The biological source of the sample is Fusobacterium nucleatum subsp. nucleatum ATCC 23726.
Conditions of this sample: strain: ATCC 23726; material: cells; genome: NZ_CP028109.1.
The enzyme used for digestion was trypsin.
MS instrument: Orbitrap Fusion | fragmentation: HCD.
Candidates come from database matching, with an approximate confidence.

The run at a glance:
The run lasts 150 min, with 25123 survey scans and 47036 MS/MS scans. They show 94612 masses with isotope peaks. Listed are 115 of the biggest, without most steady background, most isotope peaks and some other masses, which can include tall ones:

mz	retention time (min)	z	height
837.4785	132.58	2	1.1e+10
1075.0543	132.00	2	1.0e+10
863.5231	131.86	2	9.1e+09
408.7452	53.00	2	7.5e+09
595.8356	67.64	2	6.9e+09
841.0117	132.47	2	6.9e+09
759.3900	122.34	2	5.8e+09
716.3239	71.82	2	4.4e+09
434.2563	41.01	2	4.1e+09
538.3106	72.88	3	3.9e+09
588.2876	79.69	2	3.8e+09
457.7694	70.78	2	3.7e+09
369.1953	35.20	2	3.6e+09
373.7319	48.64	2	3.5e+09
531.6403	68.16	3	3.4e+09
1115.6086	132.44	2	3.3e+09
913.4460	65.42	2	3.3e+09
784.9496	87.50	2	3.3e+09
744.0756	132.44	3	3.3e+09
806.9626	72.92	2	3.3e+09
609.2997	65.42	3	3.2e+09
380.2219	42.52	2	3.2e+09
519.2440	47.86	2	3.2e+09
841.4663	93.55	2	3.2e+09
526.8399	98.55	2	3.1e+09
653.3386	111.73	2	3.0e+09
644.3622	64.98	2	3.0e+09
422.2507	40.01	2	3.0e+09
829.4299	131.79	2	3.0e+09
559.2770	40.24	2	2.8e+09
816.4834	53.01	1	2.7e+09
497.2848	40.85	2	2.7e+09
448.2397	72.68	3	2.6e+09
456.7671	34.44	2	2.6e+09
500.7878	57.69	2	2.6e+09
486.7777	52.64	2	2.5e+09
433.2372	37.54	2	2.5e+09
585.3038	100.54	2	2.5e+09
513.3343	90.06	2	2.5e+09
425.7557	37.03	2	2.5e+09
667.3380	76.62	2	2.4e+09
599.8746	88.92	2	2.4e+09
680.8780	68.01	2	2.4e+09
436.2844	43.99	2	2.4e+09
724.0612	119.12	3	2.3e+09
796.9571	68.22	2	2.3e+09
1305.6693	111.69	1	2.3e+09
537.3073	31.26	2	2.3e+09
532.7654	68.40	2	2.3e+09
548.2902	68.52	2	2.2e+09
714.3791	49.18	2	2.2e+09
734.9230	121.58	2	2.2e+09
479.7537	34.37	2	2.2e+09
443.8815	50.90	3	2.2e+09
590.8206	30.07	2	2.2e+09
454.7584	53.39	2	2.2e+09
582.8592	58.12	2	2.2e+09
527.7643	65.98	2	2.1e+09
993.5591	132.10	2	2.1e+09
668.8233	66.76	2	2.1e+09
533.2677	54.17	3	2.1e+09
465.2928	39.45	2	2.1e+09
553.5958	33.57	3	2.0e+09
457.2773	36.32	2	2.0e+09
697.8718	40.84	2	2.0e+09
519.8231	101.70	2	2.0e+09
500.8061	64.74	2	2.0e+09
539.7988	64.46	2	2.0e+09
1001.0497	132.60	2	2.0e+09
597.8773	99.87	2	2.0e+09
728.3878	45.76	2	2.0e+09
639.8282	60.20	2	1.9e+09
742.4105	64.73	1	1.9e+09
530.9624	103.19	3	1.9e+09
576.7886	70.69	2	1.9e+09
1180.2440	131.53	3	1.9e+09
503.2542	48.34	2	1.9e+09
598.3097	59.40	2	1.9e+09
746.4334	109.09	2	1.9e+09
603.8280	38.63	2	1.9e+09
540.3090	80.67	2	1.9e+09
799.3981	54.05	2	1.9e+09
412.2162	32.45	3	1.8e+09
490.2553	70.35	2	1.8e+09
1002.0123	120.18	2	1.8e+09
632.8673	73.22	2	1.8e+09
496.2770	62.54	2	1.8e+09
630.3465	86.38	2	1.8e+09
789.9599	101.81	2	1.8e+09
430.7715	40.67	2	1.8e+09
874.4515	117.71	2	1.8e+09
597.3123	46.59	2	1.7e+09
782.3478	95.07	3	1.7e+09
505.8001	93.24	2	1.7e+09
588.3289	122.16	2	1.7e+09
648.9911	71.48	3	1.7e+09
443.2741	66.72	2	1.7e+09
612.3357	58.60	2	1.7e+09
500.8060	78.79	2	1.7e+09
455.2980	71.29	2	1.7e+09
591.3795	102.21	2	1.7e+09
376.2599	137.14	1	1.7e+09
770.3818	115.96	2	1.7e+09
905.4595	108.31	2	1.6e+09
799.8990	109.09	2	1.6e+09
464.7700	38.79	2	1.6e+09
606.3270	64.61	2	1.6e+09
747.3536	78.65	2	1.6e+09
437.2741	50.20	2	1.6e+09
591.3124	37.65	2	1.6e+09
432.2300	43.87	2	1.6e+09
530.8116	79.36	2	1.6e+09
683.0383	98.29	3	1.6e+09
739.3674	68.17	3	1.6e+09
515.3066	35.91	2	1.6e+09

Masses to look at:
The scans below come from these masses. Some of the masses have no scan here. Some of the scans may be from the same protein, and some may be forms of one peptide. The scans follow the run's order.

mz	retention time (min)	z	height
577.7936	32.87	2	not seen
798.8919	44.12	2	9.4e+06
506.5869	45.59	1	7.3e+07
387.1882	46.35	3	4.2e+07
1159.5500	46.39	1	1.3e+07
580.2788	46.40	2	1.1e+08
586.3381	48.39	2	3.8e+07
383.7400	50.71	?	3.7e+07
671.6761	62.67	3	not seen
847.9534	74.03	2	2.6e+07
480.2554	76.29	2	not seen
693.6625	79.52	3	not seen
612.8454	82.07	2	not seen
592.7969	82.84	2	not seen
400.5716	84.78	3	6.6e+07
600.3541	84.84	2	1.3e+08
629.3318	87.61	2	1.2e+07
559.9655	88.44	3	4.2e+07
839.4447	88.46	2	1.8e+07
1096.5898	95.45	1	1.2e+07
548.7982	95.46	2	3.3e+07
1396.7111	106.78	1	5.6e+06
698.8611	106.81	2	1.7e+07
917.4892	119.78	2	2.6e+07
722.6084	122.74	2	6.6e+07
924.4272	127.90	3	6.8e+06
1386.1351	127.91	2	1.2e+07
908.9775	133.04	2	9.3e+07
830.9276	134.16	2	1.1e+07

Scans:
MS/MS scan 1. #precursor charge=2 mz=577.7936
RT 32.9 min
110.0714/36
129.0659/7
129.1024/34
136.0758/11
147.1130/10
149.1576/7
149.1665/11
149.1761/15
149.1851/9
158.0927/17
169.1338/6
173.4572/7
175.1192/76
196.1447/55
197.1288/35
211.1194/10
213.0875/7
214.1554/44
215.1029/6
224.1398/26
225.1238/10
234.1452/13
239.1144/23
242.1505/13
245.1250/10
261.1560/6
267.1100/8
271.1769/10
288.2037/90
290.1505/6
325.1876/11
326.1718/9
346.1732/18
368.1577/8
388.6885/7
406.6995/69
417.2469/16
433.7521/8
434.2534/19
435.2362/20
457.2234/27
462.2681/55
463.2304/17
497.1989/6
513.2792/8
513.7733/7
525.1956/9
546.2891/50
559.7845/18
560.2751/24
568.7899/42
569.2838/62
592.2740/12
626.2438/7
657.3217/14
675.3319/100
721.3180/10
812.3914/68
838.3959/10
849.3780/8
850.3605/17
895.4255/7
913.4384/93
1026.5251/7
Fragment annotation:
m/z 110.0714: immonium H
m/z 158.0927: y1-17
m/z 175.1192: y1
m/z 211.1194: internal TH-28
m/z 214.1554: a2
m/z 224.1398: b2-18
m/z 225.1238: b2-17
m/z 239.1144: internal TH
m/z 242.1505: b2
m/z 267.1100: internal HE
m/z 271.1769: y2-17
m/z 288.2037: y2
m/z 325.1876: b3-18
m/z 326.1718: b3-17
m/z 368.1577: internal THE
m/z 406.6995: y6^2
m/z 417.2469: y3
m/z 457.2234: y7^2
m/z 463.2304: b4-17
m/z 497.1989: internal THEE
m/z 525.1956: internal HEEE
m/z 546.2891: y4
m/z 568.7899: precursor-18^2
m/z 569.2838: precursor-17^2
m/z 592.2740: b5-17
m/z 657.3217: y5-18
m/z 675.3319: y5
m/z 721.3180: b6-17
m/z 812.3914: y6
m/z 849.3780: b7-18
m/z 850.3605: b7-17
m/z 895.4255: y7-18
m/z 913.4384: y7
m/z 1026.5251: y8
Proposed peptide: QLTHEEEIR (confidence 99%)
Source protein: Tyrosine--tRNA ligase (tyrS, Q8RH57)

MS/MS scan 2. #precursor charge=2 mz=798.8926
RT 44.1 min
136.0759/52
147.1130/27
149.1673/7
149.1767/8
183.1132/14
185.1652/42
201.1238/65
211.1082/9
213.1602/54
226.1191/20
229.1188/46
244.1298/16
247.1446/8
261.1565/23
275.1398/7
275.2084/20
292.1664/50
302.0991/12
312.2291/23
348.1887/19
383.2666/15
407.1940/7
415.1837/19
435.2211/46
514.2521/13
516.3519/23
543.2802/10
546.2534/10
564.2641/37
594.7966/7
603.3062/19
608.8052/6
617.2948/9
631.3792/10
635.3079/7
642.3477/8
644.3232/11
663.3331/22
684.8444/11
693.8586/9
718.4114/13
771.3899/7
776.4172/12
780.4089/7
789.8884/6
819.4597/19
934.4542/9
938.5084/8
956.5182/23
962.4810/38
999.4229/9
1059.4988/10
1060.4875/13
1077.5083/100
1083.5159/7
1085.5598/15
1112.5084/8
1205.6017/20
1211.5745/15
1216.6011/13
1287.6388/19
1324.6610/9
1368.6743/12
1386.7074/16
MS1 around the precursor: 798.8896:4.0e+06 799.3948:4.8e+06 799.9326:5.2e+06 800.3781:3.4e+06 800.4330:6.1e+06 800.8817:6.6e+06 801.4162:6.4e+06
Fragment annotation:
m/z 136.0759: immonium Y
m/z 147.1130: y1
m/z 185.1652: internal LV-28
m/z 201.1238: a2
m/z 211.1082: b2-18
m/z 213.1602: internal LV
m/z 229.1188: b2
m/z 244.1298: y2-17
m/z 261.1565: y2
m/z 292.1664: internal YK
m/z 302.0991: internal N[Deamidated]GE
m/z 348.1887: y3
m/z 407.1940: internal YKN[Deamidated]
m/z 415.1837: internal N[Deamidated]GEL
m/z 435.2211: y4
m/z 546.2534: y5-18
m/z 564.2641: y5
m/z 594.7966: y11-17^2
m/z 603.3062: y11^2
m/z 617.2948: b5-18
m/z 635.3079: b5
m/z 663.3331: y6
m/z 684.8444: y12^2
m/z 776.4172: y7
m/z 789.8884: precursor-18^2
m/z 934.4542: b8
m/z 962.4810: y9
m/z 1059.4988: y10-18
m/z 1060.4875: y10-17
m/z 1077.5083: y10
m/z 1205.6017: y11
m/z 1368.6743: y12
Proposed peptide: EVYKN[Deamidated]GELVESSNK (confidence 99%)
Source protein: MORN repeat protein (HMPREF0397_0588, D5RBK3)

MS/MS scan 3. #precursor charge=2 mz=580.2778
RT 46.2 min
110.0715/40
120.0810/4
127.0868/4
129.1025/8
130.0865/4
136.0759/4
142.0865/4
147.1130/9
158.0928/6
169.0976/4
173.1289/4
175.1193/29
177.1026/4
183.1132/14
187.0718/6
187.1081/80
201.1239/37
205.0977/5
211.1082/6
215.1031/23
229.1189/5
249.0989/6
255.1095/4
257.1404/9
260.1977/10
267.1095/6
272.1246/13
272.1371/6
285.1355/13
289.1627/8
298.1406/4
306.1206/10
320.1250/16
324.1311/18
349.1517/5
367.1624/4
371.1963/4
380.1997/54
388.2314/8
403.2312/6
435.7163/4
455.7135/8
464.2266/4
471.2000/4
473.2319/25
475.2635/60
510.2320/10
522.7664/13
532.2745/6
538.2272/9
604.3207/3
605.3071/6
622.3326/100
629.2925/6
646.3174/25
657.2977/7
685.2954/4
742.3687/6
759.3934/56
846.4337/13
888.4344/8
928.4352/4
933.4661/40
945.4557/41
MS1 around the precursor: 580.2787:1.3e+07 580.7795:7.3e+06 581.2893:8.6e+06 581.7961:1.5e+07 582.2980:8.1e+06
Fragment annotation:
m/z 110.0715: immonium H
m/z 120.0810: immonium F
m/z 158.0928: y1-17
m/z 175.1193: y1
m/z 187.0718: internal GE
m/z 187.1081: a2
m/z 215.1031: b2
m/z 249.0989: internal EH-18
m/z 257.1404: internal HF-28
m/z 267.1095: internal EH
m/z 272.1246: b3
m/z 272.1371: y2-17
m/z 285.1355: internal HF
m/z 289.1627: y2
m/z 306.1206: internal GEH-18
m/z 324.1311: internal GEH
m/z 371.1963: y6-18^2
m/z 380.1997: y6^2
m/z 388.2314: y3
m/z 435.7163: y7-18^2
m/z 464.2266: y8-18^2
m/z 471.2000: internal GEHF
m/z 473.2319: y8^2
m/z 475.2635: y4
m/z 510.2320: a5
m/z 522.7664: y9^2
m/z 538.2272: b5
m/z 604.3207: y5-18
m/z 605.3071: y5-17
m/z 622.3326: y5
m/z 657.2977: a6
m/z 685.2954: b6
m/z 742.3687: y6-17
m/z 759.3934: y6
m/z 888.4344: y7
m/z 928.4352: y8-17
m/z 945.4557: y8
Proposed peptide: DVGEHFSVNR (confidence 99%)
Source protein: Tyrosine--tRNA ligase (tyrS, Q8RH57)

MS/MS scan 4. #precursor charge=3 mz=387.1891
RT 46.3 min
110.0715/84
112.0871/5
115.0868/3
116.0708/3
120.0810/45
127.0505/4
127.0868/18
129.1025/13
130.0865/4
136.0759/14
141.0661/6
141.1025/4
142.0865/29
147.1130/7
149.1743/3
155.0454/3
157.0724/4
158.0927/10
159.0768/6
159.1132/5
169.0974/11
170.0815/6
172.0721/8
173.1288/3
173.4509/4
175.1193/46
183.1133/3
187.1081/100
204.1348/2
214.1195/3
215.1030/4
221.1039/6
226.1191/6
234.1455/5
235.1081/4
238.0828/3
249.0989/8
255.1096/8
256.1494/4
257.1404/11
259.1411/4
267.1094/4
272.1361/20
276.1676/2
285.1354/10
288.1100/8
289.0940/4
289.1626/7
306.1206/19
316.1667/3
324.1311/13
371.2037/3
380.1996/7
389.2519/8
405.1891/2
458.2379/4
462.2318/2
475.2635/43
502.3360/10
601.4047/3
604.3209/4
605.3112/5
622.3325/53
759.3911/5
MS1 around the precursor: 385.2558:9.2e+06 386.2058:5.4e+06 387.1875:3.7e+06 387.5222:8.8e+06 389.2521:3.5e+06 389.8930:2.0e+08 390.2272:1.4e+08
Same neutral mass as scan 3, at another charge and at about the same time. Recurring here: scan 3's b2, y1, y2, y4, y5, y6 and y6^2.
Fragment annotation:
m/z 110.0715: immonium H
m/z 112.0871: immonium R-17
m/z 120.0810: immonium F
m/z 158.0927: y1-17
m/z 175.1193: y1
m/z 187.1081: a2
m/z 214.1195: internal VN
m/z 215.1030: b2
m/z 235.1081: internal FS
m/z 249.0989: internal EH-18
m/z 257.1404: internal HF-28
m/z 267.1094: internal EH
m/z 272.1361: y2-17
m/z 285.1354: internal HF
m/z 289.1626: y2
m/z 306.1206: internal GEH-18
m/z 324.1311: internal GEH
m/z 371.2037: y3-17
m/z 380.1996: y6^2
m/z 458.2379: y4-17
m/z 475.2635: y4
m/z 604.3209: y5-18
m/z 605.3112: y5-17
m/z 622.3325: y5
m/z 759.3911: y6
Proposed peptide: DVGEHFSVNR (confidence 99%)
Source protein: Tyrosine--tRNA ligase (tyrS, Q8RH57)

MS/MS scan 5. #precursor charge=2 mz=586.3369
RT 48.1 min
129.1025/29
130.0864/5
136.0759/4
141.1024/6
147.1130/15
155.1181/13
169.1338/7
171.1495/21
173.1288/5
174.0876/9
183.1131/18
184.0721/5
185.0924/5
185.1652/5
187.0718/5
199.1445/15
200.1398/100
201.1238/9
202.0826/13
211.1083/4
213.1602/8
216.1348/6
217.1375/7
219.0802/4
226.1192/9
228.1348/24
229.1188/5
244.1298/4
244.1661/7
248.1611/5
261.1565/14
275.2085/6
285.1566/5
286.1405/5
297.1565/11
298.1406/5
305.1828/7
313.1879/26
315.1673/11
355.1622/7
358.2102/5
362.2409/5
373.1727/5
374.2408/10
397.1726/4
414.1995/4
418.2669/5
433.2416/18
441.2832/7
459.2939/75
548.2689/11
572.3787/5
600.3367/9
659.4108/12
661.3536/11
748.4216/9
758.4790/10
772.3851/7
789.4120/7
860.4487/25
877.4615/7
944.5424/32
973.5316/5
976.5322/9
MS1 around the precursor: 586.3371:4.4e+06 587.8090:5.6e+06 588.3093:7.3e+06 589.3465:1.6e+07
Fragment annotation:
m/z 129.1025: y1-18
m/z 130.0864: y1-17
m/z 147.1130: y1
m/z 173.1288: internal SI-28
m/z 183.1131: internal SI-18
m/z 185.0924: internal PS
m/z 187.0718: internal GE
m/z 200.1398: a2
m/z 201.1238: internal SI
m/z 211.1083: b2-17
m/z 216.1348: internal SK
m/z 228.1348: b2
m/z 229.1188: internal EV
m/z 275.2085: y2
m/z 285.1566: b3
m/z 286.1405: internal GEV
m/z 313.1879: internal PSK
m/z 362.2409: y3
m/z 373.1727: internal GEVS
m/z 397.1726: b4-17
m/z 414.1995: b4
m/z 441.2832: y4-18
m/z 459.2939: y4
m/z 572.3787: y5
m/z 659.4108: y6
m/z 758.4790: y7
m/z 944.5424: y9
Proposed peptide: NIGEVSIPSKK (confidence 99%)
Source protein: MORN repeat protein (HMPREF0397_0588, D5RBK3)

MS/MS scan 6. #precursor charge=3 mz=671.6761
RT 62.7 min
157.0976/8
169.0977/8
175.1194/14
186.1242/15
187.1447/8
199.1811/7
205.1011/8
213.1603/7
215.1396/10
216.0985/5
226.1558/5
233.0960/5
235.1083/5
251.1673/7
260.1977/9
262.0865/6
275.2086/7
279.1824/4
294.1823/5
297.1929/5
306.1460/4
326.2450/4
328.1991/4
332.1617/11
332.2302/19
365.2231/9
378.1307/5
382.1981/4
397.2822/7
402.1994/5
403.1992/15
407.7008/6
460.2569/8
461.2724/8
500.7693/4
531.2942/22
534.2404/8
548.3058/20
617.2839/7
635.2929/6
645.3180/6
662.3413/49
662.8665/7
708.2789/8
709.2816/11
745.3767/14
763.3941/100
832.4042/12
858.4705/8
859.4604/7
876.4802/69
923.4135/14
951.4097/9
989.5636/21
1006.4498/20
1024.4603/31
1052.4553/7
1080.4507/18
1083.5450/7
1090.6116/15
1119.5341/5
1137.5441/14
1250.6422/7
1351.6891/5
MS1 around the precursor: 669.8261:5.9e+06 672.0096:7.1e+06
Fragment annotation:
m/z 169.0977: internal PA
m/z 186.1242: internal GK
m/z 187.1447: internal TL-28
m/z 205.1011: internal MT-28
m/z 215.1396: internal TL
m/z 216.0985: internal TN
m/z 226.1558: b2
m/z 233.0960: internal MT
m/z 235.1083: internal AY
m/z 262.0865: internal TC[Carbamidomethyl]
m/z 275.2086: y2
m/z 279.1824: b3-18
m/z 297.1929: b3
m/z 306.1460: internal AYA
m/z 332.1617: internal PAY
m/z 332.2302: y3
m/z 382.1981: b7^2
m/z 402.1994: internal SEGK
m/z 403.1992: internal PAYA
m/z 460.2569: b4
m/z 461.2724: y4
m/z 531.2942: b5
m/z 534.2404: internal PAYAM
m/z 548.3058: y5
m/z 662.3413: b6
m/z 745.3767: b7-18
m/z 832.4042: b15-18^2
m/z 858.4705: y8-18
m/z 859.4604: y8-17
m/z 876.4802: y8
m/z 923.4135: b8
m/z 989.5636: y9
m/z 1006.4498: b9-18
m/z 1024.4603: b9
m/z 1090.6116: y10
m/z 1119.5341: b10-18
m/z 1137.5441: b10
m/z 1250.6422: b11
m/z 1351.6891: b12
Proposed peptide: KPAYAMTC[Carbamidomethyl]TLLTNSEGKK (confidence 99%)
Source protein: Tyrosine--tRNA ligase (tyrS, Q8RH57)

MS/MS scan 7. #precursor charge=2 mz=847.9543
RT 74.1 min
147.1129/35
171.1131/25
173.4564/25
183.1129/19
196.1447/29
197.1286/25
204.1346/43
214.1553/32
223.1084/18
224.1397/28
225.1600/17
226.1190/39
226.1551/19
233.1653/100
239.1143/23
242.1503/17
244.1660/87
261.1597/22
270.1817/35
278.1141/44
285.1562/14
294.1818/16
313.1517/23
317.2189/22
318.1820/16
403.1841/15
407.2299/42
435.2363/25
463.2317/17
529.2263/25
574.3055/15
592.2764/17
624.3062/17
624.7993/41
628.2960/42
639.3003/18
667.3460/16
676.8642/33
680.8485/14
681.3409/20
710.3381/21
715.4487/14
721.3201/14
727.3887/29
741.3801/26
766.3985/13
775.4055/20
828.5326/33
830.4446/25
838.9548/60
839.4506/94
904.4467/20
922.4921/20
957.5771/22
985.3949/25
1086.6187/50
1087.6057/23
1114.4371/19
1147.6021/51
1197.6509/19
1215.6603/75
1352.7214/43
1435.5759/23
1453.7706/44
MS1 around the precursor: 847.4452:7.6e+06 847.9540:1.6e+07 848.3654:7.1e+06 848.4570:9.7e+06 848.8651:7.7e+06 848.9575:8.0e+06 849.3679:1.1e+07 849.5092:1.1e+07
Against scan 1, this peptide measures about 540.32 Da heavier. The peaks in common include scan 1's b2. Shifted by that mass: scan 1's y1 to 715.4487 (y6 here), y2 to 828.5326 (y7 here), y3 to 957.5771 (y8 here), y4 to 1086.6187 (y9 here), y5 to 1215.6603 (y10 here).
Fragment annotation:
m/z 147.1129: y1
m/z 171.1131: internal LG
m/z 204.1346: y2
m/z 214.1553: a2
m/z 224.1397: b2-18
m/z 239.1143: internal TH
m/z 242.1503: b2
m/z 317.2189: y3
m/z 463.2317: b4-17
m/z 592.2764: b5-17
m/z 624.3062: b10-18^2
m/z 624.7993: b10-17^2
m/z 676.8642: y11^2
m/z 680.8485: b11-18^2
m/z 681.3409: b11-17^2
m/z 715.4487: y6
m/z 721.3201: b6-17
m/z 727.3887: y12^2
m/z 766.3985: b13-17^2
m/z 828.5326: y7
m/z 838.9548: precursor-18^2
m/z 839.4506: precursor-17^2
m/z 957.5771: y8
m/z 1086.6187: y9
m/z 1197.6509: y10-18
m/z 1215.6603: y10
m/z 1352.7214: y11
m/z 1453.7706: y12
Proposed peptide: QLTHEEEIREILGK (confidence 99%)
Source protein: Tyrosine--tRNA ligase (tyrS, Q8RH57)
Likely also present: FIGTYEC[Carbamidomethyl]DASEEFK (2+, m/z 848.36): b2 261.1597, y2 294.1818, b3 318.1820, y5 639.3003, y6 710.3381, y8 985.3949, y9 1114.4371, y12 1435.5759

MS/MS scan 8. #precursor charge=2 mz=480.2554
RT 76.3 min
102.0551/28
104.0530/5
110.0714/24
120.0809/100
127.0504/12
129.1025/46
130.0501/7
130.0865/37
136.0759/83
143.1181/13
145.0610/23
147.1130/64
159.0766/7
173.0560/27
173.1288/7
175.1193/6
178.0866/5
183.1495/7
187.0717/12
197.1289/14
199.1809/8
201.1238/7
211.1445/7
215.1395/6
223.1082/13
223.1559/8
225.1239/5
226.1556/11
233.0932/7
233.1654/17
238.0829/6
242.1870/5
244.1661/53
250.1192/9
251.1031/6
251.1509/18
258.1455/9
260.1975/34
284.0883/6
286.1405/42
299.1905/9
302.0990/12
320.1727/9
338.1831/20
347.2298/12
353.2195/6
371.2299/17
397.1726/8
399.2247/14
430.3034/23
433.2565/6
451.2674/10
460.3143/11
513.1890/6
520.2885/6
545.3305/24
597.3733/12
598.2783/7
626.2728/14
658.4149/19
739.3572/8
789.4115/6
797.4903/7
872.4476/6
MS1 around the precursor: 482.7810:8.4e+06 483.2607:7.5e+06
Fragment annotation:
m/z 102.0551: immonium E
m/z 129.1025: y1-18
m/z 130.0865: y1-17
m/z 145.0610: a2
m/z 147.1130: y1
m/z 173.0560: b2
m/z 242.1870: y2-18
m/z 260.1975: y2
m/z 284.0883: b3-18
m/z 286.1405: internal LDG
m/z 302.0990: b3
m/z 397.1726: b4-18
m/z 399.2247: internal LDGL
m/z 430.3034: y4
m/z 545.3305: y5
m/z 658.4149: y6
Proposed peptide: DGELDGLIK (confidence 99%)
Source protein: MORN repeat protein (HMPREF0397_0588, D5RBK3)

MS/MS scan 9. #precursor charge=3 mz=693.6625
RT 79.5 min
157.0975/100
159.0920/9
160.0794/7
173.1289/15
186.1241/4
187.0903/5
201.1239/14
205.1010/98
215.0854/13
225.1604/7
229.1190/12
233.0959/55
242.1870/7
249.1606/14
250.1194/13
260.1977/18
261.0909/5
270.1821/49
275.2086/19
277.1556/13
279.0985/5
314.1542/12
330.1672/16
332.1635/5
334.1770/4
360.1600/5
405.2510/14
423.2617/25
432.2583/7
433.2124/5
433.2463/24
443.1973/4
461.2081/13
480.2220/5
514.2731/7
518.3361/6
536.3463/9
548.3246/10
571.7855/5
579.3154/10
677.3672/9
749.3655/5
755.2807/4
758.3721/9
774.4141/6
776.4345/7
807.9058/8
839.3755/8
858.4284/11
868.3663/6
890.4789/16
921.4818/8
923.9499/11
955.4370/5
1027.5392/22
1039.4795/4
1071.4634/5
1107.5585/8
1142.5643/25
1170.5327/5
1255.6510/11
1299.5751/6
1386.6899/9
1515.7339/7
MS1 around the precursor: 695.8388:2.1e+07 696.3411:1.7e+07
Fragment annotation:
m/z 173.1289: internal TV-28
m/z 201.1239: internal TV
m/z 205.1010: a2
m/z 215.0854: b2-18
m/z 229.1190: internal VE
m/z 233.0959: b2
m/z 242.1870: internal IK
m/z 261.0909: internal EM
m/z 275.2086: y2
m/z 314.1542: internal MTV-18
m/z 330.1672: internal TVE
m/z 332.1635: internal MTV
m/z 360.1600: internal VEM
m/z 461.2081: internal MTVE
m/z 480.2220: internal IDHN
m/z 514.2731: y8^2
m/z 548.3246: y4
m/z 571.7855: y9^2
m/z 677.3672: y5
m/z 749.3655: y12-18^2
m/z 758.3721: y12^2
m/z 776.4345: y6
m/z 807.9058: y13^2
m/z 858.4284: y14^2
m/z 890.4789: y7
m/z 923.9499: y15^2
m/z 1027.5392: y8
m/z 1142.5643: y9
m/z 1255.6510: y10
m/z 1386.6899: y11
m/z 1515.7339: y12
Proposed peptide: TMMTVEMIDHNVEC[Carbamidomethyl]IKK (confidence 99%)
Source protein: Tyrosine--tRNA ligase (tyrS, Q8RH57)

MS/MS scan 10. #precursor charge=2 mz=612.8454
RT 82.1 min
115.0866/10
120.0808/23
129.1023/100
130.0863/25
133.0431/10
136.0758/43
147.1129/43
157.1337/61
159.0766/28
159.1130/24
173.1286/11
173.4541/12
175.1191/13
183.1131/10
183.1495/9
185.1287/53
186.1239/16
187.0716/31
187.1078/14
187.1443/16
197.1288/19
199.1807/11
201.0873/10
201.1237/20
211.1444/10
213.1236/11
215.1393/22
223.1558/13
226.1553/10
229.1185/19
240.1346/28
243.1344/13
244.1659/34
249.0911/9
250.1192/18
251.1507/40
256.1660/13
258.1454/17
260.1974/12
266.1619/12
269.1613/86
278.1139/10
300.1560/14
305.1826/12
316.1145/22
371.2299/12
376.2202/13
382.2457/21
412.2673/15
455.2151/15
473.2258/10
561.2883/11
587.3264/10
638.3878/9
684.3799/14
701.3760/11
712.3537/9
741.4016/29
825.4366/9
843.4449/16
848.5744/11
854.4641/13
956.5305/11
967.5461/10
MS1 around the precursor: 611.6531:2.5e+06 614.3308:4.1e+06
Fragment annotation:
m/z 240.1346: b2-18
m/z 251.1507: y2-18
m/z 258.1454: b2
m/z 269.1613: y2
m/z 371.2299: b3
m/z 382.2457: y3
m/z 712.3537: b6-18
m/z 825.4366: b7-18
m/z 843.4449: b7
m/z 854.4641: y7
m/z 956.5305: b8
m/z 967.5461: y8
Proposed peptide: KEIEETILHL (confidence 90%)
Source protein: MORN repeat protein (HMPREF0397_0588, D5RBK3)

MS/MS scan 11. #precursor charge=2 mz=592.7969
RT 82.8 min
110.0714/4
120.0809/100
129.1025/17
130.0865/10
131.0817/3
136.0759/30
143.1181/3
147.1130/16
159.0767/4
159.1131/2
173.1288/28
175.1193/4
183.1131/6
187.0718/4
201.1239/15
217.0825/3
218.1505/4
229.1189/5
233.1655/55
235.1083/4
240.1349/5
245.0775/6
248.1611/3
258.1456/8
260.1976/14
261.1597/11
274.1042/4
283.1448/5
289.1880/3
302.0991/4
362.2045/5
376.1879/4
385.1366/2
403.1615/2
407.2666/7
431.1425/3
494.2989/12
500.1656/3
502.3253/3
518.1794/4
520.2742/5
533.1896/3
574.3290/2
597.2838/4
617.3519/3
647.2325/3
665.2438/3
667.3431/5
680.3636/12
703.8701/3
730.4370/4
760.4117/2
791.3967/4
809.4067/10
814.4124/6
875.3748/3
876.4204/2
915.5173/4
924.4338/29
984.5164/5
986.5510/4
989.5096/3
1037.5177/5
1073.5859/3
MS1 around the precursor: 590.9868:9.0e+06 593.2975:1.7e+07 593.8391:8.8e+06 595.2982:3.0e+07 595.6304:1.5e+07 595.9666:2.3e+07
Fragment annotation:
m/z 120.0809: immonium F
m/z 129.1025: y1-18
m/z 130.0865: y1-17
m/z 147.1130: y1
m/z 159.0767: internal EG-28
m/z 187.0718: internal EG
m/z 217.0825: internal ES
m/z 229.1189: internal LD
m/z 233.1655: a2
m/z 235.1083: internal SF
m/z 245.0775: internal DE
m/z 260.1976: y2
m/z 261.1597: b2
m/z 274.1042: internal GES
m/z 302.0991: internal DEG
m/z 376.1879: b3
m/z 407.2666: y3
m/z 431.1425: internal DEGE
m/z 494.2989: y4
m/z 680.3636: y6
m/z 791.3967: y7-18
m/z 809.4067: y7
m/z 924.4338: y8
m/z 1037.5177: y9
Proposed peptide: FLDEGESFLK (confidence 99%)
Source protein: Uncharacterized protein (HMPREF0397_2045, D5RFR0)
Likely also present: TVGIFFGTTGGK (2+, m/z 592.82): b2 201.1239, b3 258.1456, y4 362.2045, y6 520.2742, y7 667.3431, y8 814.4124, y10 984.5164

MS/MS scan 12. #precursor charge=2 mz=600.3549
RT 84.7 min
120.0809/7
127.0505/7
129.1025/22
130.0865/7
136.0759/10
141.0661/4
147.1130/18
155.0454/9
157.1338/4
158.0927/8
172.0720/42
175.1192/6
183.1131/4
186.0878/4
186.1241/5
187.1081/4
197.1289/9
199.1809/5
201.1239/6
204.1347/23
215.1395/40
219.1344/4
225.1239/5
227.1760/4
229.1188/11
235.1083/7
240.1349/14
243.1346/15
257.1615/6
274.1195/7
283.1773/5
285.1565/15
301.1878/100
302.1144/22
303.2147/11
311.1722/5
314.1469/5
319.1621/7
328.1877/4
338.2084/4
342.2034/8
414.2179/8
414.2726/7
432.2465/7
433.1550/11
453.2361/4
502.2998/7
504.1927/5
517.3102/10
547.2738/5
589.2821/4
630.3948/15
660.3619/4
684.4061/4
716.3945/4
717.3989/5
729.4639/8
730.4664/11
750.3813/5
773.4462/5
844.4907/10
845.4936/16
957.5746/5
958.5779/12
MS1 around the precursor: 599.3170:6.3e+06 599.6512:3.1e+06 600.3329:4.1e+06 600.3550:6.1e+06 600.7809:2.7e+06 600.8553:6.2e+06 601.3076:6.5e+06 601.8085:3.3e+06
Fragment annotation:
m/z 129.1025: y1-18
m/z 130.0865: y1-17
m/z 147.1130: y1
m/z 215.1395: a2
m/z 225.1239: b2-18
m/z 243.1346: b2
m/z 303.2147: y2
m/z 328.1877: internal LDV
m/z 338.2084: b3-18
m/z 342.2034: internal LLD
m/z 453.2361: b4-18
m/z 517.3102: y4
m/z 630.3948: y5
m/z 729.4639: y6
m/z 844.4907: y7
m/z 957.5746: y8
Proposed peptide: ELLDVLVDRK (confidence 99%)
Source protein: Tyrosine--tRNA ligase (tyrS, Q8RH57)
Likely also present: NAQLLIDIGDK (2+, m/z 600.33): b2 186.0878, b3 314.1469, y3 319.1621, y4 432.2465, y5 547.2738, y6 660.3619, y7 773.4462

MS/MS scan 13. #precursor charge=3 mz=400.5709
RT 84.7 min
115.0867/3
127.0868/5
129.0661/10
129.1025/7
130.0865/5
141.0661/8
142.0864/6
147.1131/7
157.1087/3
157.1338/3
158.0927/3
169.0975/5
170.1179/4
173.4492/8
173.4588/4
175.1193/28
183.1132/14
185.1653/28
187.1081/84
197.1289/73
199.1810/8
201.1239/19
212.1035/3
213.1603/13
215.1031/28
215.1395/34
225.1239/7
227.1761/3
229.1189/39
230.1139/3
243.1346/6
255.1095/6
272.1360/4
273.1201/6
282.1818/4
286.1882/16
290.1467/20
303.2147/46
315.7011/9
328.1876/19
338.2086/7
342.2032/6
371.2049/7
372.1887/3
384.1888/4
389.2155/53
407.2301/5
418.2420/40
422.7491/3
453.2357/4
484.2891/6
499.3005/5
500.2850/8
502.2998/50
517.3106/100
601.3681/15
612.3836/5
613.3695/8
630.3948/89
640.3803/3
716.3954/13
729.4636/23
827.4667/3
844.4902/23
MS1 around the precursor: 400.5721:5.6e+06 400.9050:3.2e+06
The same neutral mass as scan 12, in a different charge state and at about the same time. The peaks in common include that scan's b2, y1, y2, y4, y5, y6 and y7.
Fragment annotation:
m/z 129.1025: y1-18
m/z 130.0865: y1-17
m/z 147.1131: y1
m/z 185.1653: internal VL-28
m/z 187.1081: internal DV-28
m/z 199.1810: internal LL-28
m/z 201.1239: internal LD-28
m/z 213.1603: internal VL
m/z 215.1031: internal DV
m/z 215.1395: a2
m/z 225.1239: b2-18
m/z 227.1761: internal LL
m/z 229.1189: internal LD
m/z 243.1346: b2
m/z 272.1360: internal DR
m/z 286.1882: y2-17
m/z 303.2147: y2
m/z 315.7011: y5^2
m/z 328.1876: internal LDV
m/z 338.2086: b3-18
m/z 342.2032: internal LLD
m/z 371.2049: internal VDR
m/z 418.2420: y3
m/z 422.7491: y7^2
m/z 453.2357: b4-18
m/z 484.2891: internal LVDR
m/z 499.3005: y4-18
m/z 500.2850: y4-17
m/z 517.3106: y4
m/z 612.3836: y5-18
m/z 613.3695: y5-17
m/z 630.3948: y5
m/z 729.4636: y6
m/z 827.4667: y7-17
m/z 844.4902: y7
Proposed peptide: ELLDVLVDRK (confidence 99%)
Source protein: Tyrosine--tRNA ligase (tyrS, Q8RH57)

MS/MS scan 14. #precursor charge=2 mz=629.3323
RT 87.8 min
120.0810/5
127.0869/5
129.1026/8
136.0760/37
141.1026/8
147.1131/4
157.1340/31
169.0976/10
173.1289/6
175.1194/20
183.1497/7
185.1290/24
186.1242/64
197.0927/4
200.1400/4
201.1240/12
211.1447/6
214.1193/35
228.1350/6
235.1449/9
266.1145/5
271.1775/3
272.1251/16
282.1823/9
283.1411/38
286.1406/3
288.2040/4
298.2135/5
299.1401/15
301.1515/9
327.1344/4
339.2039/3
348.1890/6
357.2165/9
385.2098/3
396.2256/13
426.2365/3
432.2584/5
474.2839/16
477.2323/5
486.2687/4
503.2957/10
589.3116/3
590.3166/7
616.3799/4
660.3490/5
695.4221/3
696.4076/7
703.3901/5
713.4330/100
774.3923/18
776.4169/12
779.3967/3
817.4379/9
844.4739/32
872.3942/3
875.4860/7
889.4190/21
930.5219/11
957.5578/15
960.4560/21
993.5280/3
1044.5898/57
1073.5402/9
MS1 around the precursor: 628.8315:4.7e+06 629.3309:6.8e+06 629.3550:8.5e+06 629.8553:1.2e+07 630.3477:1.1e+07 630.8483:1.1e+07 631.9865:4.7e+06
Fragment annotation:
m/z 157.1340: a2
m/z 175.1194: y1
m/z 185.1290: b2
m/z 271.1775: y2-17
m/z 288.2040: y2
m/z 298.2135: b3
m/z 474.2839: y3
m/z 589.3116: y4
m/z 660.3490: y5
m/z 774.3923: y6
m/z 872.3942: y7-17
m/z 889.4190: y7
m/z 960.4560: y8
m/z 1073.5402: y9
Proposed peptide: AILAN[Deamidated]NADWLR (confidence 98%)
Source protein: Tyrosine--tRNA ligase (tyrS, Q8RH57)

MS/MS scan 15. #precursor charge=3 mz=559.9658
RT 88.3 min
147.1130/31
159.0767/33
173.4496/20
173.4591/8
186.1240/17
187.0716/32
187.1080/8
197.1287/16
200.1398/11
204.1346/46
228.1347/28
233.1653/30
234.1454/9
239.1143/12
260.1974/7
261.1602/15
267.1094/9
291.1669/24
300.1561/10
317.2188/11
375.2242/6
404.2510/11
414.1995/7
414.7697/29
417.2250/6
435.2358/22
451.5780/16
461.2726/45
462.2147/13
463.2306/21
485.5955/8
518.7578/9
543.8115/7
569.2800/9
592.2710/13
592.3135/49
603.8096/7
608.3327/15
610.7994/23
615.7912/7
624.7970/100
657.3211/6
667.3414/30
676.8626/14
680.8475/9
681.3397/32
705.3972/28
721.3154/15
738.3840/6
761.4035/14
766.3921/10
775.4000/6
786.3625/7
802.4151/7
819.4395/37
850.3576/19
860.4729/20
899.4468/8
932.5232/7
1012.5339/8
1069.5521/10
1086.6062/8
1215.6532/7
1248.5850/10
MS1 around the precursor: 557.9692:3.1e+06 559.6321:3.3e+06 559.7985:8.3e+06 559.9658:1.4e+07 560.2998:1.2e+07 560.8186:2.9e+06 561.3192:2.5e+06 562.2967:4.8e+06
Against scan 7, this peptide measures about 17.02 Da lighter. Recurring here: scan 7's y1, y2, y3, y9, y10 and y11^2.
Fragment annotation:
m/z 147.1130: y1
m/z 186.1240: y2-18
m/z 187.1080: y2-17
m/z 197.1287: a2
m/z 204.1346: y2
m/z 317.2188: y3
m/z 414.7697: y7^2
m/z 435.2358: a4
m/z 451.5780: y11^3
m/z 463.2306: b4
m/z 543.8115: y9^2
m/z 592.2710: b5
m/z 608.3327: y10^2
m/z 615.7912: b10-18^2
m/z 624.7970: b10^2
m/z 676.8626: y11^2
m/z 681.3397: b11^2
m/z 721.3154: b6
m/z 766.3921: b13^2
m/z 850.3576: b7
m/z 1086.6062: y9
m/z 1215.6532: y10
m/z 1248.5850: b10
Proposed peptide: [Gln->pyro-Glu]-QLTHEEEIREILGK (confidence 99%)
Source protein: Tyrosine--tRNA ligase (tyrS, Q8RH57)
Likely also present: DALNIMGLGSK (2+, m/z 559.80): b2 187.0716, y2 234.1454, y3 291.1669, b3 300.1561, y4 404.2510, b4 414.1995, y5 461.2726, y6 592.3135, y7 705.3972, y8 819.4395, y9 932.5232

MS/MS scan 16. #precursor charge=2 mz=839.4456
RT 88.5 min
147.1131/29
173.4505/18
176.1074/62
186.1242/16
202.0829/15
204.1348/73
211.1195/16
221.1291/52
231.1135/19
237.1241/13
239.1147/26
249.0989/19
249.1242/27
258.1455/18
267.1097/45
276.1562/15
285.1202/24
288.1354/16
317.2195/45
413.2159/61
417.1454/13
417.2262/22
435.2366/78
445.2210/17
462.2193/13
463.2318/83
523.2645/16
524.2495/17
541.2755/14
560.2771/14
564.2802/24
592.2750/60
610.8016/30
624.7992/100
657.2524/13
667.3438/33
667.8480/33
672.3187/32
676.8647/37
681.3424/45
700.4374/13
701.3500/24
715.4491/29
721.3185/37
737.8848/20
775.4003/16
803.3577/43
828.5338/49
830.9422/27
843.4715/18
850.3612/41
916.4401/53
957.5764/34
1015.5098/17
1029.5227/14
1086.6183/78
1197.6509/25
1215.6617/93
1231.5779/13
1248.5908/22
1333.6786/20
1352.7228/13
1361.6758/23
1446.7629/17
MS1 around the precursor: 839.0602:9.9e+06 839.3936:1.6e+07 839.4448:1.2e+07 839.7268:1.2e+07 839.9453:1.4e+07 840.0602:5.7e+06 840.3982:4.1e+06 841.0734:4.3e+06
Same neutral mass as scan 15, at another charge and at about the same time. The peaks in common include that scan's b10^2, b11^2, y1, y2, y3, y9, y10 and y11^2.
Fragment annotation:
m/z 147.1131: y1
m/z 186.1242: y2-18
m/z 204.1348: y2
m/z 211.1195: internal TH-28
m/z 239.1147: internal TH
m/z 249.0989: internal HE-18
m/z 267.1097: internal HE
m/z 317.2195: y3
m/z 435.2366: a4
m/z 445.2210: b4-18
m/z 463.2318: b4
m/z 560.2771: b9^2
m/z 564.2802: a5
m/z 592.2750: b5
m/z 624.7992: b10^2
m/z 676.8647: y11^2
m/z 681.3424: b11^2
m/z 715.4491: y6
m/z 721.3185: b6
m/z 737.8848: b12^2
m/z 828.5338: y7
m/z 830.9422: precursor-17^2
m/z 850.3612: b7
m/z 957.5764: y8
m/z 1086.6183: y9
m/z 1197.6509: y10-18
m/z 1215.6617: y10
m/z 1248.5908: b10
m/z 1333.6786: a11
m/z 1352.7228: y11
m/z 1361.6758: b11
Proposed peptide: [Gln->pyro-Glu]-QLTHEEEIREILGK (confidence 99%)
Source protein: Tyrosine--tRNA ligase (tyrS, Q8RH57)

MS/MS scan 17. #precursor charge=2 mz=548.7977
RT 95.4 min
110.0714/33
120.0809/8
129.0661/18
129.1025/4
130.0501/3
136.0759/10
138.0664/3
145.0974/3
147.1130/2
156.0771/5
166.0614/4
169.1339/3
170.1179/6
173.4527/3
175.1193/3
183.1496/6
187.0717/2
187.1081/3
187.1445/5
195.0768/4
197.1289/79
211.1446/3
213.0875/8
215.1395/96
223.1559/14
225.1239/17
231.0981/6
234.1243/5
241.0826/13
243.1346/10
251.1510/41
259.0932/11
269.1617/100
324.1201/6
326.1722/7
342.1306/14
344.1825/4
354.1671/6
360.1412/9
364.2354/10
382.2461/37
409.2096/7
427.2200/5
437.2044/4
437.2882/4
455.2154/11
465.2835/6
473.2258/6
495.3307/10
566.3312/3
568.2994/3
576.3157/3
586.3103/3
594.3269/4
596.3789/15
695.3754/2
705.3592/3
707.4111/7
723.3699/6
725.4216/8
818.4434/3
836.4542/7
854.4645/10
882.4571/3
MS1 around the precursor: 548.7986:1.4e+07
Against scan 10, the neutral mass is about 128.10 Da lighter. Recurring here: scan 10's y2, y3 and y7. Shifted by that mass: scan 10's b3 to 243.1346 (b2 here).
Fragment annotation:
m/z 110.0714: immonium H
m/z 213.0875: internal ET-18
m/z 215.1395: a2
m/z 225.1239: b2-18
m/z 231.0981: internal ET
m/z 241.0826: internal EE-18
m/z 243.1346: b2
m/z 251.1510: y2-18
m/z 259.0932: internal EE
m/z 269.1617: y2
m/z 342.1306: internal EET-18
m/z 344.1825: a3
m/z 354.1671: b3-18
m/z 360.1412: internal EET
m/z 364.2354: y3-18
m/z 382.2461: y3
m/z 465.2835: internal TILH
m/z 473.2258: internal IEET
m/z 495.3307: y4
m/z 596.3789: y5
m/z 707.4111: y6-18
m/z 725.4216: y6
m/z 836.4542: y7-18
m/z 854.4645: y7
Proposed peptide: EIEETILHL (confidence 99%)
Source protein: MORN repeat protein (HMPREF0397_0588, D5RBK3)

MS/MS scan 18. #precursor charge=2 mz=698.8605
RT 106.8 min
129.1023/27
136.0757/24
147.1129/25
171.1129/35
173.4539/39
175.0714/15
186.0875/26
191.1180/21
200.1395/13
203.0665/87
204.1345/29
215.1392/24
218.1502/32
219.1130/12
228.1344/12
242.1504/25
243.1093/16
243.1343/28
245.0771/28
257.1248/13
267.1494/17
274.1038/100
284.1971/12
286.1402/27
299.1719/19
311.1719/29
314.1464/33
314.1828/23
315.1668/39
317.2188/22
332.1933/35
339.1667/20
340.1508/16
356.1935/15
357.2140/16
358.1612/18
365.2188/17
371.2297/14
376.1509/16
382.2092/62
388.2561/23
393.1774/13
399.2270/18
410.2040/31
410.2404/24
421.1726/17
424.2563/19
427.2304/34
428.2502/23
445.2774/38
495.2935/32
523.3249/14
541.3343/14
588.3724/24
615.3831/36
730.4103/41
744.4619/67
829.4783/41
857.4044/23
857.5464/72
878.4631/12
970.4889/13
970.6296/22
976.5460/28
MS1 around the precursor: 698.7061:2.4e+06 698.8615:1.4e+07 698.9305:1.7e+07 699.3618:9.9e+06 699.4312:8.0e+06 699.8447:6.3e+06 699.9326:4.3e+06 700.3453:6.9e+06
Fragment annotation:
m/z 129.1023: y1-18
m/z 147.1129: y1
m/z 175.0714: a2
m/z 203.0665: b2
m/z 204.1345: y2
m/z 274.1038: b3
m/z 284.1971: internal GLL
m/z 286.1402: internal DGL
m/z 299.1719: internal LQG
m/z 314.1828: y3-18
m/z 315.1668: y3-17
m/z 332.1933: y3
m/z 393.1774: a4
m/z 399.2270: internal DGLL
m/z 421.1726: b4
m/z 428.2502: y4-17
m/z 445.2774: y4
m/z 541.3343: y5-17
m/z 615.3831: y6
m/z 730.4103: y7
m/z 829.4783: y8
m/z 976.5460: y9
Proposed peptide: SDAFFVDGLLQGK (confidence 99%)
Source protein: MORN repeat protein (HMPREF0397_0588, D5RBK3)
Likely also present: LGANAILGVSLAVAK (2+, m/z 698.93): b2 171.1129, y2 218.1502, b3 242.1504, y3 317.2188, b4 356.1935, y4 388.2561, b5 427.2304, y6 588.3724, y8 744.4619, y9 857.5464, y10 970.6296

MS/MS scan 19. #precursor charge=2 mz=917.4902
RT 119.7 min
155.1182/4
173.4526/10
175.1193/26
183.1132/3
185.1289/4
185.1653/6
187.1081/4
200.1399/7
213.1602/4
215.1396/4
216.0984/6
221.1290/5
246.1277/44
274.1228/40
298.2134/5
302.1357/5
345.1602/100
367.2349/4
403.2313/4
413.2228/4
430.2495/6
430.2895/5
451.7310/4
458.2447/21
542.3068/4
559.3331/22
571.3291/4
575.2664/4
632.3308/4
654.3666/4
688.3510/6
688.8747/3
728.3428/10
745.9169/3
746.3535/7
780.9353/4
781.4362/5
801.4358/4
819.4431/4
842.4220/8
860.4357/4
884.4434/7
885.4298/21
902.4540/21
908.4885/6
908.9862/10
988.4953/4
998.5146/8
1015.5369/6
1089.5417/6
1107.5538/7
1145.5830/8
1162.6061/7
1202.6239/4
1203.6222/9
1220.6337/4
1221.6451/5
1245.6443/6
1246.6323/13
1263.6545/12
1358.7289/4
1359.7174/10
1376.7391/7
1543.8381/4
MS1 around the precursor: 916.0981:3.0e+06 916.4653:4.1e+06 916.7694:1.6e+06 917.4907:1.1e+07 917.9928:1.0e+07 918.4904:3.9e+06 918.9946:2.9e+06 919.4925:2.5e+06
Fragment annotation:
m/z 175.1193: y1
m/z 185.1289: internal LA
m/z 215.1396: internal LT
m/z 246.1277: a2
m/z 274.1228: b2
m/z 298.2134: internal LAL
m/z 345.1602: b3
m/z 430.2495: a4
m/z 430.2895: y3
m/z 451.7310: y7^2
m/z 458.2447: b4
m/z 542.3068: y4-17
m/z 559.3331: y4
m/z 571.3291: b5
m/z 632.3308: y10^2
m/z 654.3666: b6-18
m/z 688.8747: y11^2
m/z 728.3428: internal PMDEVR
m/z 780.9353: y13^2
m/z 781.4362: y13^2 isotope
m/z 801.4358: b7-18
m/z 819.4431: b7
m/z 884.4434: y7-18
m/z 885.4298: y7-17
m/z 902.4540: y7
m/z 908.4885: precursor-18^2
m/z 908.9862: precursor-17^2
m/z 998.5146: y8-17
m/z 1015.5369: y8
m/z 1145.5830: y9-17
m/z 1162.6061: y9
m/z 1245.6443: y10-18
m/z 1246.6323: y10-17
m/z 1263.6545: y10
m/z 1358.7289: y11-18
m/z 1359.7174: y11-17
m/z 1376.7391: y11
m/z 1543.8381: y13-17
Proposed peptide: C[Carbamidomethyl]LALLTFLPMDEVRR (confidence 99%)
Source protein: Tyrosine--tRNA ligase (tyrS, Q8RH57)

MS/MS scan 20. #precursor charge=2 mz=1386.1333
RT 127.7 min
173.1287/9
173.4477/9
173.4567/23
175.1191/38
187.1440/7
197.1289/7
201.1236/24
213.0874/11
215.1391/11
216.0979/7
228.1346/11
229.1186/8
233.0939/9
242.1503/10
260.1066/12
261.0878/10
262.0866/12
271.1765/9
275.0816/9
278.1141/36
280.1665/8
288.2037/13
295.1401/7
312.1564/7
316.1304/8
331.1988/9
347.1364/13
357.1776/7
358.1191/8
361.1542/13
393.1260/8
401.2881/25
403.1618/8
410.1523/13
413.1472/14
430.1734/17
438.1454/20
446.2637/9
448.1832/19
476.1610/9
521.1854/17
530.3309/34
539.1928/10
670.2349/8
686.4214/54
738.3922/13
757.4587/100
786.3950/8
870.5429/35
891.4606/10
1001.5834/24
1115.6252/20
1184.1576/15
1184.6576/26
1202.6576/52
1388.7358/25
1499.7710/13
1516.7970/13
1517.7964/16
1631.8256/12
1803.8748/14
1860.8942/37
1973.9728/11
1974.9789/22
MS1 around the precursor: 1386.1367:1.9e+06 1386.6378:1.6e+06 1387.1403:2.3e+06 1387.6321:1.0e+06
Fragment annotation:
m/z 175.1191: y1
m/z 201.1236: internal VE-28
m/z 228.1346: internal LGG
m/z 229.1186: internal VE
m/z 233.0939: internal TM
m/z 242.1503: internal QL
m/z 260.1066: b2-18
m/z 261.0878: b2-17
m/z 262.0866: internal C[Carbamidomethyl]T
m/z 271.1765: y2-17
m/z 275.0816: internal NC[Carbamidomethyl]
m/z 278.1141: b2
m/z 288.2037: y2
m/z 357.1776: internal AGVE
m/z 361.1542: internal TMQ
m/z 393.1260: internal C[Carbamidomethyl]TM
m/z 401.2881: y3
m/z 410.1523: a3
m/z 430.1734: internal DQW
m/z 438.1454: b3
m/z 521.1854: b4-18
m/z 530.3309: y4
m/z 539.1928: b4
m/z 670.2349: b5
m/z 686.4214: y6
m/z 757.4587: y7
m/z 870.5429: y8
m/z 1001.5834: y9
m/z 1115.6252: y10
m/z 1184.6576: y11-18
m/z 1202.6576: y11
m/z 1388.7358: y12
m/z 1499.7710: y13-17
m/z 1516.7970: y13
m/z 1517.7964: y13 isotope
m/z 1631.8256: y14
m/z 1803.8748: y16
m/z 1860.8942: y17
m/z 1973.9728: y18
m/z 1974.9789: y18 isotope
Proposed peptide: YNC[Carbamidomethyl]TMQLGGDDQWSNMIAGVELLR (confidence 99%)
Source protein: Tyrosine--tRNA ligase (tyrS, Q8RH57)

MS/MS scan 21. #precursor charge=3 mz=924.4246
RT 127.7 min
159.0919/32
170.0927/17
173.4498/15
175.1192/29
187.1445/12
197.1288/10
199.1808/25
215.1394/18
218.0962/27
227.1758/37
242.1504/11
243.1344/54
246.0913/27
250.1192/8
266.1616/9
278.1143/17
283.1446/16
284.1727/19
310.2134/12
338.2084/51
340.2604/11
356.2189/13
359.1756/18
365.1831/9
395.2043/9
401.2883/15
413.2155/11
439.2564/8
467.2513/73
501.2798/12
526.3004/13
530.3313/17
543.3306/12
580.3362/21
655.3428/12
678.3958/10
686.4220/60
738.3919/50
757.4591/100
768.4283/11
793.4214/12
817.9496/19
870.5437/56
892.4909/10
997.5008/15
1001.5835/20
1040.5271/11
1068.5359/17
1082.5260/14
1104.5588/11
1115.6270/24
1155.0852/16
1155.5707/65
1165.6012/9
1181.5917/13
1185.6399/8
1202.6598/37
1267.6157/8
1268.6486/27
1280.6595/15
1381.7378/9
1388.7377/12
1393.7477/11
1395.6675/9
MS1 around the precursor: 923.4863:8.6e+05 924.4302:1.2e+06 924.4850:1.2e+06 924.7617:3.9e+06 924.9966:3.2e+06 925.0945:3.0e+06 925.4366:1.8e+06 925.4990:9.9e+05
Same neutral mass as scan 20, at another charge and at about the same time. Recurring here: that scan's y4, y6, y7, y8, y9, y10, y11 and y12.
Fragment annotation:
m/z 159.0919: immonium W
m/z 175.1192: y1
m/z 242.1504: internal IAG
m/z 250.1192: a2
m/z 278.1143: b2
m/z 338.2084: internal ELL-18
m/z 356.2189: internal ELL
m/z 359.1756: internal NMI
m/z 401.2883: y3
m/z 530.3313: y4
m/z 686.4220: y6
m/z 757.4591: y7
m/z 870.5437: y8
m/z 1001.5835: y9
m/z 1115.6270: y10
m/z 1185.6399: y11-17
m/z 1202.6598: y11
m/z 1388.7377: y12
Proposed peptide: YNC[Carbamidomethyl]TMQLGGDDQWSNMIAGVELLR (confidence 90%)
Source protein: Tyrosine--tRNA ligase (tyrS, Q8RH57)

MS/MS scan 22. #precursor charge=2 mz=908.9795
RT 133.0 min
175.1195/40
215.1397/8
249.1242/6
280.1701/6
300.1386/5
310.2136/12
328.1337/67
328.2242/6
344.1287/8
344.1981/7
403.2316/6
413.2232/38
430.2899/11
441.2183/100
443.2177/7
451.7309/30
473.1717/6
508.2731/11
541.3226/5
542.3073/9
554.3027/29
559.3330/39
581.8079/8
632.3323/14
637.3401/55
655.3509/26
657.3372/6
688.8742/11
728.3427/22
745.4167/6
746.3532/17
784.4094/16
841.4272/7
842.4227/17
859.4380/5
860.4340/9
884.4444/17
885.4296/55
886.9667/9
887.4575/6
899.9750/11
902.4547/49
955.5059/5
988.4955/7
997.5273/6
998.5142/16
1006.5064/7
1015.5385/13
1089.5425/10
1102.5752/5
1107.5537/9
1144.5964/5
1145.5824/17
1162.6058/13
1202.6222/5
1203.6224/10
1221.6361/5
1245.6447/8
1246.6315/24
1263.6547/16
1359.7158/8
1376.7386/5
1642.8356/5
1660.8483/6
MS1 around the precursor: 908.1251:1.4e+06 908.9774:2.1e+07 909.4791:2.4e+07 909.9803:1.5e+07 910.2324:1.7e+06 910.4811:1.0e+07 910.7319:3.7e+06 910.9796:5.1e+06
Against scan 19, this peptide measures about 17.02 Da lighter. Recurring here: that scan's y7, y7^2, y8, y9, y10, y10^2, y11 and y11^2. Moved by the same mass: scan 19's b3 to 328.1337, b4 to 441.2183, b5 to 554.3027.
Fragment annotation:
m/z 175.1195: y1
m/z 215.1397: internal LT
m/z 249.1242: internal TF
m/z 300.1386: a3
m/z 310.2136: internal LLT-18
m/z 328.1337: b3
m/z 328.2242: internal LLT
m/z 344.1287: internal PMD
m/z 413.2232: a4
m/z 430.2899: y3
m/z 441.2183: b4
m/z 443.2177: y7-17^2
m/z 451.7309: y7^2
m/z 473.1717: internal PMDE
m/z 508.2731: y8^2
m/z 541.3226: y4-18
m/z 542.3073: y4-17
m/z 554.3027: b5
m/z 559.3330: y4
m/z 581.8079: y9^2
m/z 632.3323: y10^2
m/z 637.3401: b6-18
m/z 655.3509: b6
m/z 657.3372: y5-17
m/z 688.8742: y11^2
m/z 728.3427: internal PMDEVR
m/z 745.4167: y12^2
m/z 784.4094: b7-18
m/z 884.4444: y7-18
m/z 885.4296: y7-17
m/z 899.9750: precursor-18^2
m/z 902.4547: y7
m/z 997.5273: y8-18
m/z 998.5142: y8-17
m/z 1015.5385: y8
m/z 1144.5964: y9-18
m/z 1145.5824: y9-17
m/z 1162.6058: y9
m/z 1245.6447: y10-18
m/z 1246.6315: y10-17
m/z 1263.6547: y10
m/z 1359.7158: y11-17
m/z 1376.7386: y11
m/z 1642.8356: b14
Proposed peptide: C[Pyro-carbamidomethyl]LALLTFLPMDEVRR (confidence 70%)
Source protein: Tyrosine--tRNA ligase (tyrS, Q8RH57), if the peptide is right

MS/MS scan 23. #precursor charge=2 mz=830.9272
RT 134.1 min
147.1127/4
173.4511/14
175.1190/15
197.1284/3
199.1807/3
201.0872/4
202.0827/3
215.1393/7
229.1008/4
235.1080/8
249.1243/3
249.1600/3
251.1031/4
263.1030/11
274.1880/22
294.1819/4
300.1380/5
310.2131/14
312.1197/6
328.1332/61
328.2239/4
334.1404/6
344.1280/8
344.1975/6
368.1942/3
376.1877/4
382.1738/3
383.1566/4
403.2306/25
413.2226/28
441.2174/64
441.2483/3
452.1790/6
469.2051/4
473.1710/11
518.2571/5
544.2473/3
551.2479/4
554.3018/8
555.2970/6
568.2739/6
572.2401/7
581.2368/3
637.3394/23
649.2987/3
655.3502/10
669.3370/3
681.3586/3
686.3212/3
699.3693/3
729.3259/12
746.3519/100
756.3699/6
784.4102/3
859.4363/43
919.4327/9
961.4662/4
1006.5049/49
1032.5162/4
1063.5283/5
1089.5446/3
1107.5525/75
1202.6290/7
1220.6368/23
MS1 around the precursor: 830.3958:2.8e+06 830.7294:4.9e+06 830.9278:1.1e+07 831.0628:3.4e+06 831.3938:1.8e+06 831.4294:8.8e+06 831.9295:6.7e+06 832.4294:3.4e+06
Fragment annotation:
m/z 175.1190: y1
m/z 197.1284: internal LT-18
m/z 215.1393: internal LT
m/z 229.1008: a2
m/z 249.1243: internal TF
m/z 274.1880: y2
m/z 300.1380: a3
m/z 310.2131: internal LLT-18
m/z 328.1332: b3
m/z 328.2239: internal LLT
m/z 344.1280: internal PMD
m/z 403.2306: y3
m/z 413.2226: a4
m/z 441.2174: b4
m/z 473.1710: internal PMDE
m/z 518.2571: y4
m/z 554.3018: b5
m/z 572.2401: internal PMDEV
m/z 637.3394: b6-18
m/z 649.2987: y5
m/z 655.3502: b6
m/z 729.3259: y6-17
m/z 746.3519: y6
m/z 784.4102: b7-18
m/z 859.4363: y7
m/z 1006.5049: y8
m/z 1089.5446: y9-18
m/z 1107.5525: y9
m/z 1202.6290: y10-18
m/z 1220.6368: y10
Proposed peptide: C[Pyro-carbamidomethyl]LALLTFLPMDEVR (confidence 70%)
Source protein: Tyrosine--tRNA ligase (tyrS, Q8RH57), if the peptide is right

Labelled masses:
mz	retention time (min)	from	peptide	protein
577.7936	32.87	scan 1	QLTHEEEIR	tyrS
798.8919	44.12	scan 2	EVYKN[Deamidated]GELVESSNK	MORN repeat protein (D5RBK3)
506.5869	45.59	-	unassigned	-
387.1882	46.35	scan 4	DVGEHFSVNR	tyrS
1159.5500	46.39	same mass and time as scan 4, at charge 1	DVGEHFSVNR	tyrS
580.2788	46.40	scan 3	DVGEHFSVNR	tyrS
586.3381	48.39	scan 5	NIGEVSIPSKK	MORN repeat protein (D5RBK3)
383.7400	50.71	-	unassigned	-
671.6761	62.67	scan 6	KPAYAMTC[Carbamidomethyl]TLLTNSEGKK	tyrS
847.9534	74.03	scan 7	QLTHEEEIREILGK	tyrS
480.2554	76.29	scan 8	DGELDGLIK	MORN repeat protein (D5RBK3)
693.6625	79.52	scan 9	TMMTVEMIDHNVEC[Carbamidomethyl]IKK	tyrS
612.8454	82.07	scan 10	KEIEETILHL	MORN repeat protein (D5RBK3)
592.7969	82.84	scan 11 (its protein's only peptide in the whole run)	FLDEGESFLK	Uncharacterized protein (D5RFR0) (rests on one peptide)
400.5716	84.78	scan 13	ELLDVLVDRK	tyrS
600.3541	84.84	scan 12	ELLDVLVDRK	tyrS
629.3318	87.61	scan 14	AILAN[Deamidated]NADWLR	tyrS
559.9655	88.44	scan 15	[Gln->pyro-Glu]-QLTHEEEIREILGK	tyrS
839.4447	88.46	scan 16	[Gln->pyro-Glu]-QLTHEEEIREILGK	tyrS
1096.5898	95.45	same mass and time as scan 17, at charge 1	EIEETILHL	MORN repeat protein (D5RBK3)
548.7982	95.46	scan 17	EIEETILHL	MORN repeat protein (D5RBK3)
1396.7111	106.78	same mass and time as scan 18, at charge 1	SDAFFVDGLLQGK	MORN repeat protein (D5RBK3)
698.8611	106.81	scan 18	SDAFFVDGLLQGK	MORN repeat protein (D5RBK3)
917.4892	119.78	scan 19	C[Carbamidomethyl]LALLTFLPMDEVRR	tyrS
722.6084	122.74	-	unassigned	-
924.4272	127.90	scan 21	YNC[Carbamidomethyl]TMQLGGDDQWSNMIAGVELLR	tyrS
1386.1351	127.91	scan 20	YNC[Carbamidomethyl]TMQLGGDDQWSNMIAGVELLR	tyrS
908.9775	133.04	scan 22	C[Pyro-carbamidomethyl]LALLTFLPMDEVRR (uncertain)	tyrS, if the peptide is right
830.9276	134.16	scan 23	C[Pyro-carbamidomethyl]LALLTFLPMDEVR (uncertain)	tyrS, if the peptide is right

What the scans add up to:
- Scans 1, 3, 4, 6, 7, 9, 12, 13, 14, 15, 16, 19, 20 and 21: 9 peptides of Tyrosine--tRNA ligase (tyrS, Q8RH57). These scans cover residues 20-33, 92-108, 121-131, 141-150, 187-210, 215-232, 268-282 and 345-354 of its 406 residues. Scans 22 and 23 may belong here too.
- Scans 2, 5, 8, 10, 17 and 18: 6 peptides of MORN repeat protein (HMPREF0397_0588, D5RBK3). These scans cover residues 88-100, 118-126, 186-210 and 342-351 of its 351 residues.